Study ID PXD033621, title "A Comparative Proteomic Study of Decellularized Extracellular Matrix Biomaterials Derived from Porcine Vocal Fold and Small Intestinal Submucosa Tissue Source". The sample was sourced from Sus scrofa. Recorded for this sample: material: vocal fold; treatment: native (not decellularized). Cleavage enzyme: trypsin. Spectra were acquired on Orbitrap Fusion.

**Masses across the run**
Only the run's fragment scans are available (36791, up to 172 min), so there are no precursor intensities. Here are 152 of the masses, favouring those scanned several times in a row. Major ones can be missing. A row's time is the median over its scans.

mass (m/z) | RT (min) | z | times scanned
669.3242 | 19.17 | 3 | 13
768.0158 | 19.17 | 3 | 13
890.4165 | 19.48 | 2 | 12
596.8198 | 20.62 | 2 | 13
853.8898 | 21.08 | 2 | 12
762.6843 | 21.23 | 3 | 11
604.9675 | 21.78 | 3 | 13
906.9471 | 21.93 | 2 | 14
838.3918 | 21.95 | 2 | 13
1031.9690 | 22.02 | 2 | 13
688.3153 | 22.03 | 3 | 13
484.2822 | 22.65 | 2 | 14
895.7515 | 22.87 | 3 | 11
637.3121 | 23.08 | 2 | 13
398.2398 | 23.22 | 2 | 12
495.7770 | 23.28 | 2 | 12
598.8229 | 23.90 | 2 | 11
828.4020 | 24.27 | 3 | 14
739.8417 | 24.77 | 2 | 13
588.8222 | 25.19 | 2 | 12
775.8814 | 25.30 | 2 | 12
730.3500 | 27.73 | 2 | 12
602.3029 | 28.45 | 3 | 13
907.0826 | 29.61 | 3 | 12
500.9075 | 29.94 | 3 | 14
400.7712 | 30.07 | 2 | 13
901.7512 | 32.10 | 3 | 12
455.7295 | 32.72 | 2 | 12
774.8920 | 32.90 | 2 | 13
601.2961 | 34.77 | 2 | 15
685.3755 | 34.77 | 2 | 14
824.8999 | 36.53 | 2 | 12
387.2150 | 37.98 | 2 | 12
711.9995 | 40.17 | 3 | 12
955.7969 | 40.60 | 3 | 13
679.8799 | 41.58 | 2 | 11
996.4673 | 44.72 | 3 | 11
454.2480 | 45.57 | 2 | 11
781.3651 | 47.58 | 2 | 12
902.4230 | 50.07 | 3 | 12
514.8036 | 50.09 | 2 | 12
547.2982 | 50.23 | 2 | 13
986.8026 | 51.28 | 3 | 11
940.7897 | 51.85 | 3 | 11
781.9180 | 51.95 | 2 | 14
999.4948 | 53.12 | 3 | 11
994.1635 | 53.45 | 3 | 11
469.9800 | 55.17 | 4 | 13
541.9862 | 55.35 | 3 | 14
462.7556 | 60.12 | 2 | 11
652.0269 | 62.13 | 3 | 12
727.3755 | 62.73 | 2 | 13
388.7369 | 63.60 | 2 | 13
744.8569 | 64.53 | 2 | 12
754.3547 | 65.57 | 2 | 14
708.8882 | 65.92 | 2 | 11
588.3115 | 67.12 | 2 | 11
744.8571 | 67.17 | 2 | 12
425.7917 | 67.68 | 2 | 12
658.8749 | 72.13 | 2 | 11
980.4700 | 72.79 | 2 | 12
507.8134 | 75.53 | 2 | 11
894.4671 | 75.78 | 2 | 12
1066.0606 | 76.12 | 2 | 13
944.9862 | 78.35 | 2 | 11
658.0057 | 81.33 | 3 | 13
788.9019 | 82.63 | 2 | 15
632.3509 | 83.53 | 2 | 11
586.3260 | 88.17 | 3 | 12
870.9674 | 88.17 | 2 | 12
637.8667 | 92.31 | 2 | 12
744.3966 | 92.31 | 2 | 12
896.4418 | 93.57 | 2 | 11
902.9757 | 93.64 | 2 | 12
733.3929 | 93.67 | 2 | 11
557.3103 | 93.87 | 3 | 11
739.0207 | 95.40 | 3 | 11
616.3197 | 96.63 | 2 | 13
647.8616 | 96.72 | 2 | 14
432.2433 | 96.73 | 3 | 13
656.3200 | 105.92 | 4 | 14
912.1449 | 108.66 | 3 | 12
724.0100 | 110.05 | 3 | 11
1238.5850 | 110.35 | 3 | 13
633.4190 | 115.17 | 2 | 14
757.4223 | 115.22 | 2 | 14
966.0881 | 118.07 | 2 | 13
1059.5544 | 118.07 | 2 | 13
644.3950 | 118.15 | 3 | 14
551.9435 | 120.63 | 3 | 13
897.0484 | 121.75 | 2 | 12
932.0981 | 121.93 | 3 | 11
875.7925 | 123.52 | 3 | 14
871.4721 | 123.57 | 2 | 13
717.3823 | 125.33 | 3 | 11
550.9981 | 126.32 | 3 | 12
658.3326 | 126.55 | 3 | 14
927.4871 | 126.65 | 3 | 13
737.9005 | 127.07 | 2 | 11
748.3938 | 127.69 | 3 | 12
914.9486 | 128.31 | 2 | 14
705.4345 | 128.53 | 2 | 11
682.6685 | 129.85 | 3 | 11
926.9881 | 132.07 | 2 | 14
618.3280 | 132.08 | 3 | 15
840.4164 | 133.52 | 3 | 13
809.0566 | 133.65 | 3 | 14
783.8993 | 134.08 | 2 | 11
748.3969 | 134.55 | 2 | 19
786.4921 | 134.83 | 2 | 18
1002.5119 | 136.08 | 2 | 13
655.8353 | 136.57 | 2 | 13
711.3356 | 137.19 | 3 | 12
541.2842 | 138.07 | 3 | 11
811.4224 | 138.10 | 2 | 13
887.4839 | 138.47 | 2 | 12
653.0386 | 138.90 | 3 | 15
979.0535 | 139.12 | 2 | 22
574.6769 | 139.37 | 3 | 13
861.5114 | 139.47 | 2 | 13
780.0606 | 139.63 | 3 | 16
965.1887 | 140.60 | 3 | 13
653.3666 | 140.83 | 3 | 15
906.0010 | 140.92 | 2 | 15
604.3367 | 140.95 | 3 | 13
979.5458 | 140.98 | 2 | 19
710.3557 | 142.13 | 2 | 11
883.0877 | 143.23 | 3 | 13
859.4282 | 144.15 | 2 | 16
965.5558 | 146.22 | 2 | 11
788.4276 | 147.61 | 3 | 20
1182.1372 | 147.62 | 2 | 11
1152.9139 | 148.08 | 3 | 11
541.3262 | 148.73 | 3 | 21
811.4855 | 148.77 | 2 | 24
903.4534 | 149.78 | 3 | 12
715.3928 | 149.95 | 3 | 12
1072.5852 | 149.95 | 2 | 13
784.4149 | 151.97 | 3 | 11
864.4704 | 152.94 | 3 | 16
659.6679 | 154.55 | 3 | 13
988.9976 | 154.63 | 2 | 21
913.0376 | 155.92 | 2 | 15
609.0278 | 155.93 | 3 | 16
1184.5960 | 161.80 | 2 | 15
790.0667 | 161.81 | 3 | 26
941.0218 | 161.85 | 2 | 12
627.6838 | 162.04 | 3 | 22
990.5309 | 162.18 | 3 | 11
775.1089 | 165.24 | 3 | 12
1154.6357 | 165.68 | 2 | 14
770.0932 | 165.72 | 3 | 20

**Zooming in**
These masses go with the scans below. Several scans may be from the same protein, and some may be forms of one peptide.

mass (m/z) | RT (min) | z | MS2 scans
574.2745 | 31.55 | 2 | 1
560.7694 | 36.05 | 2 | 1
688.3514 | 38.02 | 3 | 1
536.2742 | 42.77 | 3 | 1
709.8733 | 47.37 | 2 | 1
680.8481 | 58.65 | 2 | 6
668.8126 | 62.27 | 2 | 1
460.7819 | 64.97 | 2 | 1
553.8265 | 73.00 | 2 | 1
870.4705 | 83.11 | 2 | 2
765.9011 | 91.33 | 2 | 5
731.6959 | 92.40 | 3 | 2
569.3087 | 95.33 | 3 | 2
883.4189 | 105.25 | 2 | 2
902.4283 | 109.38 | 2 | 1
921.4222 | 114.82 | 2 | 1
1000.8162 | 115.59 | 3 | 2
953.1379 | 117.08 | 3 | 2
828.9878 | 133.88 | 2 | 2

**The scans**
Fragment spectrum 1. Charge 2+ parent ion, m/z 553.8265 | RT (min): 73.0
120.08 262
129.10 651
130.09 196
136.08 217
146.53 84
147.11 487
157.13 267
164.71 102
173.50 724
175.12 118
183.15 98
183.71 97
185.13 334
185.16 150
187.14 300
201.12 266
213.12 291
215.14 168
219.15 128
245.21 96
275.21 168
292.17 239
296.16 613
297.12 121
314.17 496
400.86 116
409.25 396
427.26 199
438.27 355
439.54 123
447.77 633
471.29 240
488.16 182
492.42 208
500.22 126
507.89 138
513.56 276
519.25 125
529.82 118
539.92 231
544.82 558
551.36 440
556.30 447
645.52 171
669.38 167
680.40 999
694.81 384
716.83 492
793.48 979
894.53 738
Proposed sequence: LEAELLYKK
Reliability: fair, 65%
Also possible: LEALELYKK [speculative, 30%]
Two adjacent residues could be the other way round.
Assignments (top candidate):
793.48	y6+
129.10	y1-H2O+
296.16	b3-H2O+
544.82	precursor-H2O++
314.17	b3+
147.11	y1+
556.30	b5+
551.36	y4+
438.27	y3+
136.08	Y immonium
427.26	internal AELL
130.09	y1-NH3+
275.21	y2+
215.14	a2+
669.38	b6+

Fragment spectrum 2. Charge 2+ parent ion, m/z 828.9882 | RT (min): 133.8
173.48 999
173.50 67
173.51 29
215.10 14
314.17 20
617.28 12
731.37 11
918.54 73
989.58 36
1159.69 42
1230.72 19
Proposed sequence: DVVLAGLAPSLAVYLR
Reliability: good, 90%
Assignments:
918.54	y8+
1159.69	y11+
989.58	y9+
314.17	b3+
1230.72	y12+
215.10	b2+

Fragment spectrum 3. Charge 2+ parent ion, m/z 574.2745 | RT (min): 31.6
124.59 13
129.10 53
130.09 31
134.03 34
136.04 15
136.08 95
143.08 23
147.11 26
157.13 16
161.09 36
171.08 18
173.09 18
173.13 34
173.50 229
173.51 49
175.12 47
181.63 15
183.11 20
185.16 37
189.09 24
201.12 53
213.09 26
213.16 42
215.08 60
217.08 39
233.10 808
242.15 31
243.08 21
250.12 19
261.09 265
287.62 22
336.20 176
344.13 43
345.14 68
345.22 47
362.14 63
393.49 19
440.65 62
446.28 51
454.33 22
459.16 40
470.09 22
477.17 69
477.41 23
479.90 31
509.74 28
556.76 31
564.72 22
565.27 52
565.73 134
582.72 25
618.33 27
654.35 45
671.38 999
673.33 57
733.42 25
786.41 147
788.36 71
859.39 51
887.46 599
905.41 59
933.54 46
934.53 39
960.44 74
Proposed sequence: C[Carboxymethyl]VTDPQTGLR
Reliability: firm, 99%
Assignments:
671.38	y6+
233.10	a2+
887.46	y8+
261.09	b2+
336.20	y6++
786.41	y7+
477.17	b4+
362.14	b3+
201.12	internal VT
565.27	precursor-H2O++
446.28	y4+
345.22	y3+
175.12	y1+
344.13	b3-H2O+
459.16	b4-H2O+
217.08	internal TD
173.13	internal VT-CO
134.03	a1+
213.09	internal DP
243.08	b2-H2O+
183.11	internal VT-H2O
Likely co-fragmented peptide: TSTADYSTFR, 2+, precursor 574.76. Ions: b2+ 189.09, y5+ 673.33, y6+ 788.36, y7+ 859.39, y8+ 960.44

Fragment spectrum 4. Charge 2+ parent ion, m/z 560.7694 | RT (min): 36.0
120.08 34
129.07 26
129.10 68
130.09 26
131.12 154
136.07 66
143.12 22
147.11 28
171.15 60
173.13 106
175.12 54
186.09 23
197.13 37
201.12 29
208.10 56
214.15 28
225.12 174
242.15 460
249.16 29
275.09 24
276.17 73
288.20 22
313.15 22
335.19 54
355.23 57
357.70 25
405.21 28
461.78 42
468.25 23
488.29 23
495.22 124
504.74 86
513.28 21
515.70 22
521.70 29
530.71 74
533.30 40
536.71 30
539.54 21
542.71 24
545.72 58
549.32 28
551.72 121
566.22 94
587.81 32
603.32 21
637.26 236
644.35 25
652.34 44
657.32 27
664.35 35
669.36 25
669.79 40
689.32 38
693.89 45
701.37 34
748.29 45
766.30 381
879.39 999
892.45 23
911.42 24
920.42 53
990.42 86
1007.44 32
Proposed sequence: LQLEAC[Carboxymethyl]ETR
Reliability: firm, 99%
Assignments:
879.39	y7+
242.15	b2+
766.30	y6+
637.26	y5+
225.12	b2-NH3+
495.22	y8-H2O++
566.22	y4+
990.42	y8-NH3+
276.17	y2+
355.23	b3+
175.12	y1+
748.29	y6-H2O+
1007.44	y8+
214.15	a2+
405.21	y3+

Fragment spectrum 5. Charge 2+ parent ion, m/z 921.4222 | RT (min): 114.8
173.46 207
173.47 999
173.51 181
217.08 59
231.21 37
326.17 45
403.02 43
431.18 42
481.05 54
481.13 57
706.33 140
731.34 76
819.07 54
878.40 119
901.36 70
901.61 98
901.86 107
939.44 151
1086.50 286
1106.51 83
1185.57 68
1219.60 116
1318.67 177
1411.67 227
Proposed sequence: DTVDPEVFFNATGC[Carboxymethyl]LR
Reliability: good, 90%
Assignments:
1086.50	y9+
1411.67	y12+
939.44	y8+
706.33	y12++
1185.57	y10+
217.08	b2+
326.17	internal PEV
431.18	b4+

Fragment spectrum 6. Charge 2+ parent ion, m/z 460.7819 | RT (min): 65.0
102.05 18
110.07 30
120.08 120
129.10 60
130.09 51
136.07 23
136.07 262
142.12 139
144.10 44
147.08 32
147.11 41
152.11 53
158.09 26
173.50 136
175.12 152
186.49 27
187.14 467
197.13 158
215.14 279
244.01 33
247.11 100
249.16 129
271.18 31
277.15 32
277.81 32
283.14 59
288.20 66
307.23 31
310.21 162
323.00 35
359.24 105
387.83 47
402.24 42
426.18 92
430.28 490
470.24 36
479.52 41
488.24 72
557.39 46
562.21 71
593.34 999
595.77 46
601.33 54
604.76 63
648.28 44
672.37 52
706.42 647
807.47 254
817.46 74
Proposed sequence: LTIYAALR
Reliability: firm, 99%
Assignments:
593.34	y5+
706.42	y6+
430.28	y4+
187.14	a2+
215.14	b2+
136.07	Y immonium
807.47	y7+
310.21	b3-H2O+
197.13	b2-H2O+
175.12	y1+
249.16	internal IY-CO
359.24	y3+
288.20	y2+
277.15	internal IY
158.09	y1-NH3+

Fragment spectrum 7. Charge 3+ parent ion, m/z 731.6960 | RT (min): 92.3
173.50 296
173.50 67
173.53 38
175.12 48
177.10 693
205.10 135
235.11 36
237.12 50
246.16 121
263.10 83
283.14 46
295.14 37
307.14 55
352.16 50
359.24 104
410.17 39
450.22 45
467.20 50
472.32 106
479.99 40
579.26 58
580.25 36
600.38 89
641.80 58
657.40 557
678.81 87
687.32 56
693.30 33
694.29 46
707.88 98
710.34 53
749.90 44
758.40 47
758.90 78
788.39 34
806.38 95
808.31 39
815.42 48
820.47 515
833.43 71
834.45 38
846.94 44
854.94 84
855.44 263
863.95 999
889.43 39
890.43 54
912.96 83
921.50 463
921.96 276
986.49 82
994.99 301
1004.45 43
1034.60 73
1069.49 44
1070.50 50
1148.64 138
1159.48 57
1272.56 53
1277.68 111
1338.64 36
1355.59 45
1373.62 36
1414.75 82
Proposed sequence: GFFDPNTHENLTYGQLLAR
Reliability: firm, 99%
Assignments:
863.95	y15++
177.10	a2+
657.40	y6+
820.47	y7+
994.99	y17++
855.44	y15-NH3++
1148.64	y10+
205.10	b2+
246.16	y2+
1277.68	y11+
472.32	y4+
359.24	y3+
707.88	y12++
600.38	y5+
854.94	y15-H2O++
912.96	y16-NH3++
263.10	internal FD
1414.75	y12+
986.49	y17-NH3++
758.90	y13++ iso1
1034.60	y9+
579.26	internal PNTHE
1159.48	b10+
687.32	b12++
1272.56	b11+
467.20	b4+
352.16	b3+
175.12	y1+
815.42	y14++
758.40	y13++
1355.59	b12-H2O+
749.90	y13-NH3++
410.17	internal FFD
295.14	internal FF
235.11	internal FD-CO
580.25	b10++
1373.62	b12+

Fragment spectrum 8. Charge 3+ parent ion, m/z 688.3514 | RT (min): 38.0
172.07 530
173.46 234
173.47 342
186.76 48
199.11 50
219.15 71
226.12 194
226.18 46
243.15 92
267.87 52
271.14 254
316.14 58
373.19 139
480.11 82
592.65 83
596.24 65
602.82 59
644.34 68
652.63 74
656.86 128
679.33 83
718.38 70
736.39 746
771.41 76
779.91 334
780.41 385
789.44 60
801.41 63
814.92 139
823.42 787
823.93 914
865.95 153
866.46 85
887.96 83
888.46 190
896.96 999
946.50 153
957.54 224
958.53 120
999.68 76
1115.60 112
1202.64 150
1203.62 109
Proposed sequence: GNVFSSPTASGTPNKETAGLK
Reliability: good, 90%
Assignments:
896.96	y18++
823.93	y17++ iso1
823.42	y17++
736.39	y15++
172.07	b2+
780.41	y16++ iso1
779.91	y16++
271.14	b3+
957.54	y9+
946.50	y19++
1202.64	y12+
1115.60	y11+
243.15	a3+
199.11	internal PT

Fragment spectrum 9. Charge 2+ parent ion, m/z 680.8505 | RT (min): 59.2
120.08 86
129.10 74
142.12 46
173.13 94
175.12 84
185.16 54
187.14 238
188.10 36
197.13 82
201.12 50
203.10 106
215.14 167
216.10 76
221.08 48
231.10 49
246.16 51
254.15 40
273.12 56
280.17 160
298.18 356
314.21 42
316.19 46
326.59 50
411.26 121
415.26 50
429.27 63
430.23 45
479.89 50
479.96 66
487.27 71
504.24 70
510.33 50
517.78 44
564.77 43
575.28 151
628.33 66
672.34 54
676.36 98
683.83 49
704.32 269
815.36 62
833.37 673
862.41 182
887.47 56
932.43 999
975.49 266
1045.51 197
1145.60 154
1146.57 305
Proposed sequence: LTTIVEEAEEAR
Reliability: firm, 99%
Assignments:
932.43	y8+
833.37	y7+
298.18	b3-H2O+
1146.57	y10+
704.32	y6+
187.14	a2+
1045.51	y9+
215.14	b2+
575.28	y5+
411.26	b4-H2O+
203.10	internal TT
175.12	y1+
197.13	b2-H2O+
504.24	y4+
429.27	b4+
815.36	y7-H2O+
672.34	precursor-NH3++
246.16	y2+
510.33	b5-H2O+
415.26	internal TTIV
316.19	b3+
564.77	y10-H2O++
314.21	internal TIV
Likely co-fragmented peptide: NTGIIC[Carboxymethyl]TIGPASR, 2+, precursor 680.85. Ions: b2+ 216.10, b3+ 273.12, y8+ 862.41, y9+ 975.49, y11+ 1145.60

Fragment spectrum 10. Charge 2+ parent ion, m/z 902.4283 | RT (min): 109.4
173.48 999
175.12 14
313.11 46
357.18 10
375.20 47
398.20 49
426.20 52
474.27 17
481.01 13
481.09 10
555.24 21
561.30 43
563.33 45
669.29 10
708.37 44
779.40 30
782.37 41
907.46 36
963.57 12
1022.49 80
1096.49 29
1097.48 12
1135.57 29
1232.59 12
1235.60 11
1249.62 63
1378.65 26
Proposed sequence: [Gln->pyro-Glu]-QSNLENLDQAFSVAER
Reliability: firm, 99%
Assignments:
1022.49	y9+
1249.62	y11+
426.20	b4+
398.20	a4+
375.20	y3+
313.11	b3+
708.37	y6+
561.30	y5+
782.37	b7+
907.46	y8+
779.40	y7+
1135.57	y10+
1096.49	b10+
1378.65	y12+
555.24	b5+
474.27	y4+
175.12	y1+
1232.59	y11-NH3+
669.29	b6+
357.18	internal NLE

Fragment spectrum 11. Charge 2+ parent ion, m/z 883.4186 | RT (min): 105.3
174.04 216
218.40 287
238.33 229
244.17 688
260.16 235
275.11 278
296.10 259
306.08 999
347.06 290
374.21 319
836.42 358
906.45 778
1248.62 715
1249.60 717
Proposed sequence: SGC[Carboxymethyl]IVDNLAEFTVDPK
Reliability: good, 90%
Assignments:
306.08	b3+
906.45	y8+
1248.62	y11+
244.17	y2+

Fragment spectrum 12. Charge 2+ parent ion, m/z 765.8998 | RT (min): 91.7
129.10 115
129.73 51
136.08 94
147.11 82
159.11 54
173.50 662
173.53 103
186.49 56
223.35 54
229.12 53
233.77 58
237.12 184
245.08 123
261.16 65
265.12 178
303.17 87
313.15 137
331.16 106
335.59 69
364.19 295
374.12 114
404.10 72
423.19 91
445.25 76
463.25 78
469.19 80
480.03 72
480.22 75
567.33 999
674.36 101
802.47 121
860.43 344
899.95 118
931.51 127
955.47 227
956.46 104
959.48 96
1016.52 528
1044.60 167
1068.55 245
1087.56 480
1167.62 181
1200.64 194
Proposed sequence: GSSVIAGVWLEEAGR
Reliability: firm, 98%
Assignments:
1016.52	y9+
1087.56	y10+
860.43	y7+
1200.64	y11+
313.15	b4-H2O+
331.16	b4+
674.36	y6+
303.17	y3+
Likely co-fragmented peptide: TYVVLSWDPPTPR, 2+, precursor 765.90. Ions: b2+ 265.12, b3+ 364.19, b4+ 463.25, y5+ 567.33, y9+ 1068.55, y10+ 1167.62

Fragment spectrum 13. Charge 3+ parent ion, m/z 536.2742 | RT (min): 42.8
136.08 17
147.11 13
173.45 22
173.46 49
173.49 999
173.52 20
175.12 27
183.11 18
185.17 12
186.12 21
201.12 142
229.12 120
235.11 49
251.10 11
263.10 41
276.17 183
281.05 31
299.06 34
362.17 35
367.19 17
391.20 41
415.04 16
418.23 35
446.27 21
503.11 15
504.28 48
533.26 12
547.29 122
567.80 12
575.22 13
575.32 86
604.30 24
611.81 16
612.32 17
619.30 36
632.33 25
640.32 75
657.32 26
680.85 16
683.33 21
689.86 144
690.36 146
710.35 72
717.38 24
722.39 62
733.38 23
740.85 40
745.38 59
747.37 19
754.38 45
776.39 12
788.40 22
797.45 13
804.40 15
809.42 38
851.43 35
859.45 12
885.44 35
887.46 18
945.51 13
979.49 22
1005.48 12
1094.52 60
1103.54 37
Proposed sequence: VEVGKDQEFAIDTR
Reliability: firm, 99%
Assignments:
276.17	y2+
690.36	y12++ iso1
689.86	y12++
201.12	a2+
229.12	b2+
575.32	y5+
640.32	y11++
722.39	y6+
1094.52	y9+
745.38	y13-H2O++
504.28	y4+
754.38	y13++
391.20	y3+
1103.54	b10+
885.44	b8+
851.43	y7+
175.12	y1+
657.32	b12-H2O++
979.49	y8+
612.32	y10++ iso1
680.85	y12-H2O++
611.81	y10++

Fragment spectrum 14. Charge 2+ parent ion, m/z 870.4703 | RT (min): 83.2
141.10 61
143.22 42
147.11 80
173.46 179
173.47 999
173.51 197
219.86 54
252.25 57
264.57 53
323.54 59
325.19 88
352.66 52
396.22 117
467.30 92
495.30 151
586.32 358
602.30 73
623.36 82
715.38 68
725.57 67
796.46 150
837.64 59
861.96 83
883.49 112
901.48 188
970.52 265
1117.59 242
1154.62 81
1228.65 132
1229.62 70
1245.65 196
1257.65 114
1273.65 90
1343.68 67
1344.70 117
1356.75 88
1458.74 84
Proposed sequence: APLNVQFSSPLPGDAVK
Reliability: firm, 99%
Assignments:
586.32	y6+
970.52	y10+
1117.59	y11+
1245.65	y12+
495.30	b5+
796.46	y8+
1344.70	y13+
396.22	b4+
883.49	y9+
467.30	a5+
325.19	internal PLN
1458.74	y14+
861.96	precursor-NH3++
623.36	b6+
1154.62	b11+
147.11	y1+
141.10	a2+

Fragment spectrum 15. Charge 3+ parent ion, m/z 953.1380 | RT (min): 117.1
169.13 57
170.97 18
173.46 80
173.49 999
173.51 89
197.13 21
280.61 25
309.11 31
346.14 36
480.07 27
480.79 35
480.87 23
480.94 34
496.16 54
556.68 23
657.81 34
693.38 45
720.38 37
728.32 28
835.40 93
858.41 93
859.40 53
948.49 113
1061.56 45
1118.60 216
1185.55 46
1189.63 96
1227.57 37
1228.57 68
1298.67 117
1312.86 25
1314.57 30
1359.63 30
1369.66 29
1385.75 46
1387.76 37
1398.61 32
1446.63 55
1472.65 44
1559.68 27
Proposed sequence: TPLASWSDPTEETGPVAGILDTETLEK
Reliability: good, 90%
Assignments:
1118.60	y10+
948.49	y8+
1189.63	y11+
835.40	y7+
858.41	b8+
1185.55	b11+
1385.75	y13+
693.38	y13++
1061.56	y9+
1472.65	b14+
720.38	y6+
1314.57	b12+
1369.66	y26-H2O++

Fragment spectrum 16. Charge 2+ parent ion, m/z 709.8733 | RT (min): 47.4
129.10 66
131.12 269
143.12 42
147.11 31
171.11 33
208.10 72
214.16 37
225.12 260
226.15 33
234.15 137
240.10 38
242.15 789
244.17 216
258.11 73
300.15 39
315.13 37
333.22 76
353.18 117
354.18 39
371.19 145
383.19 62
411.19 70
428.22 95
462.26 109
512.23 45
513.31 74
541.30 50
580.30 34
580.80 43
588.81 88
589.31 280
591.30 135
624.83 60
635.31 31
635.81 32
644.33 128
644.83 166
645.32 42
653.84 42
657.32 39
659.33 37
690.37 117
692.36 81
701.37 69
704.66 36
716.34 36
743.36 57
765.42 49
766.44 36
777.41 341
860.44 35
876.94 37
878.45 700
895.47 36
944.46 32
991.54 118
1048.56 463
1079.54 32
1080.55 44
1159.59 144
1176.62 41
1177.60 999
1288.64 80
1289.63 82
Proposed sequence: LQEGLTSVEEVSK
Reliability: firm, 99%
Assignments:
1177.60	y11+
242.15	b2+
878.45	y8+
1048.56	y10+
777.41	y7+
589.31	y11++
225.12	b2-NH3+
644.83	y12-H2O++ iso1
371.19	b3+
1159.59	y11-H2O+
234.15	y2+
591.30	y5+
644.33	y12-H2O++
991.54	y9+
690.37	y6+
353.18	b3-H2O+
462.26	y4+
428.22	b4+
1289.63	y12-NH3+ iso1
1288.64	y12-NH3+
333.22	y3+
513.31	a5+
258.11	internal QE
411.19	b4-NH3+
701.37	precursor-NH3++
129.10	y1-H2O+
541.30	b5+
580.80	y11-NH3++
143.12	internal GL-CO
240.10	internal QE-H2O
214.16	a2+
315.13	internal QEG
860.44	y8-H2O+
580.30	y11-H2O++
171.11	internal GL
147.11	y1+

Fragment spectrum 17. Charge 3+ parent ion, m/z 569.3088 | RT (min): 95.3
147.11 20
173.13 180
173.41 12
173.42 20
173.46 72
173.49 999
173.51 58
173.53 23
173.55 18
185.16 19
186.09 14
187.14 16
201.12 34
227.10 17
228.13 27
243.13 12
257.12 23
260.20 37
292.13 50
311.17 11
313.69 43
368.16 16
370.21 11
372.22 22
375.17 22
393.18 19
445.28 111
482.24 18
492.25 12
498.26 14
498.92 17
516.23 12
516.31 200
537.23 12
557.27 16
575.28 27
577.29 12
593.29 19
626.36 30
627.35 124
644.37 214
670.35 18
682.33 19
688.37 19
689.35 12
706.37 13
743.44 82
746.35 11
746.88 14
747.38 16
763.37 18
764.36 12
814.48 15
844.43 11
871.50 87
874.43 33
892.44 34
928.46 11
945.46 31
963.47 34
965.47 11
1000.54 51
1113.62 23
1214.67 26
Proposed sequence: SIYQTLEGAVQAGQLK
Reliability: firm, 99%
Assignments:
644.37	y6+
516.31	y5+
173.13	a2+
627.35	y6-NH3+
445.28	y4+
871.50	y9+
743.44	y7+
1000.54	y10+
292.13	internal YQ
260.20	y2+
892.44	b8+
201.12	b2+
963.47	b9+
874.43	b8-H2O+
945.46	b9-H2O+
575.28	b5-H2O+
228.13	internal VQ
1214.67	y12+
1113.62	y11+
257.12	internal QAG
372.22	y7++
375.17	internal YQT-H2O
147.11	y1+
688.37	b6-H2O+
593.29	b5+
393.18	internal YQT
814.48	y8+
186.09	internal GQ
706.37	b6+
243.13	internal LE
492.25	b4+
689.35	b6-NH3+
370.21	internal AVQA

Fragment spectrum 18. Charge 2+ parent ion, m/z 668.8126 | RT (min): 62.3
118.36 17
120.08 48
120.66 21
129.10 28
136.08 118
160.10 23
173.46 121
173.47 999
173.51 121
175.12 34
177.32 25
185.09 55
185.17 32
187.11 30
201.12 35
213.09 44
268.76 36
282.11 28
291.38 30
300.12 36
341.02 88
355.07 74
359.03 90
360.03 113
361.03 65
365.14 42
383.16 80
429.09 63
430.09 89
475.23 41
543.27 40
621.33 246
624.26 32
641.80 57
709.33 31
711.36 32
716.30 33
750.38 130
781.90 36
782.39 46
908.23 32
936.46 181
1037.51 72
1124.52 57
Proposed sequence: DPSTWEPVSYR
Reliability: firm, 99%
Assignments:
621.33	y5+
936.46	y7+
750.38	y6+
136.08	Y immonium
383.16	b4-H2O+
1037.51	y8+
1124.52	y9+
185.09	a2+
213.09	b2+
300.12	b3+
175.12	y1+
716.30	b6+
282.11	b3-H2O+

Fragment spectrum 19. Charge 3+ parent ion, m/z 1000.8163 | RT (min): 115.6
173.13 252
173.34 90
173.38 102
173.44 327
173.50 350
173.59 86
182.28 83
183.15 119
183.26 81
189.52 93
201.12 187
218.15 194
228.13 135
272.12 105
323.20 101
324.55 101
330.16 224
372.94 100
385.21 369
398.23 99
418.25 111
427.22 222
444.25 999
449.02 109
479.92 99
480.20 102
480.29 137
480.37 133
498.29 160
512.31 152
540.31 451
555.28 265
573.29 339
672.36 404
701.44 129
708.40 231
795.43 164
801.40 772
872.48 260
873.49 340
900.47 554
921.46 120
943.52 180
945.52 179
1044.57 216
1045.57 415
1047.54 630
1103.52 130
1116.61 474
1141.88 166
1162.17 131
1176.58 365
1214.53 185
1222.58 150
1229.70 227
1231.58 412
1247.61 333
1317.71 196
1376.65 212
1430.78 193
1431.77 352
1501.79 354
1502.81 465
Proposed sequence: SLEPLPASGPDFGGLGEEAEFVEVEPEAK
Reliability: firm, 99%
Assignments:
444.25	y4+
801.40	y7+
1047.54	y9+
900.47	y8+
540.31	b5+
672.36	y6+
1176.58	y10+
573.29	y5+
1247.61	y11+
555.28	y5-H2O+
173.13	a2+
708.40	b7+
330.16	b3+
427.22	b4+
1376.65	y12+
218.15	y2+
201.12	b2+
795.43	b8+
512.31	a5+
1222.58	y24-NH3++
228.13	internal GGL
1103.52	y21++
Likely co-fragmented peptide: AAELIANSLATAGDGLIELR, 2+, precursor 999.55. Ions: b3+ 272.12, b4+ 385.21, b5+ 498.29, y8+ 872.48, y9+ 943.52, y10+ 1044.57

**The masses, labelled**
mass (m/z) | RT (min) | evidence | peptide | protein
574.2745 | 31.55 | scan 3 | C[Carboxymethyl]VTDPQTGLR | Plectin (A0A480IPA8)
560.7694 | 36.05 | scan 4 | LQLEAC[Carboxymethyl]ETR | Plectin (A0A480IPA8)
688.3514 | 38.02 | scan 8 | GNVFSSPTASGTPNKETAGLK | CALD1
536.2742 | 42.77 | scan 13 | VEVGKDQEFAIDTR | Filamin-B isoform 2 (A0A480YXA1)
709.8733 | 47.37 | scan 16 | LQEGLTSVEEVSK | Plectin (A0A480IPA8)
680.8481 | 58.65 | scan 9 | LTTIVEEAEEAR | a variant or close relative of Plectin (A0A480IPA8)
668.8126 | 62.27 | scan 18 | DPSTWEPVSYR | Plectin (A0A480IPA8)
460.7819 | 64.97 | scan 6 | LTIYAALR | Plectin (A0A480IPA8)
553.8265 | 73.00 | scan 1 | LEAELLYKK (uncertain) | a variant or close relative of HARS1, if the peptide is right
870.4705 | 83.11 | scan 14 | APLNVQFSSPLPGDAVK | Filamin-B isoform 2 (A0A480YXA1)
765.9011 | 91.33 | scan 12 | GSSVIAGVWLEEAGR | Plectin (A0A480IPA8)
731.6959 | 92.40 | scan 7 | GFFDPNTHENLTYGQLLAR | Plectin (A0A480IPA8)
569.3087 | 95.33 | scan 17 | SIYQTLEGAVQAGQLK | Plectin (A0A480IPA8)
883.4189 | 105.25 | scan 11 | SGC[Carboxymethyl]IVDNLAEFTVDPK | Filamin-B isoform 2 (A0A480YXA1)
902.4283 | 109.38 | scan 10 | [Gln->pyro-Glu]-QSNLENLDQAFSVAER | Plectin (A0A480IPA8)
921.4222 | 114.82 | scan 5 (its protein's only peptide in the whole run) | DTVDPEVFFNATGC[Carboxymethyl]LR | PKP1 (rests on one peptide)
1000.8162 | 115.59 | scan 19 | SLEPLPASGPDFGGLGEEAEFVEVEPEAK | SAMM50
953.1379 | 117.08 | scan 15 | TPLASWSDPTEETGPVAGILDTETLEK | Plectin (A0A480IPA8)
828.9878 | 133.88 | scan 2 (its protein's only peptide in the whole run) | DVVLAGLAPSLAVYLR | DHRS7B (rests on one peptide)

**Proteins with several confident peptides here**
- Scans 3, 4, 6, 7, 9, 10, 12, 15, 16, 17 and 18: 11 peptides of Plectin (A0A480IPA8) or of its close relatives.
- Scans 11, 13 and 14: 3 peptides of Filamin-B isoform 2 (A0A480YXA1). These scans cover residues 688-703, 908-924 and 986-999 of its 2650 residues.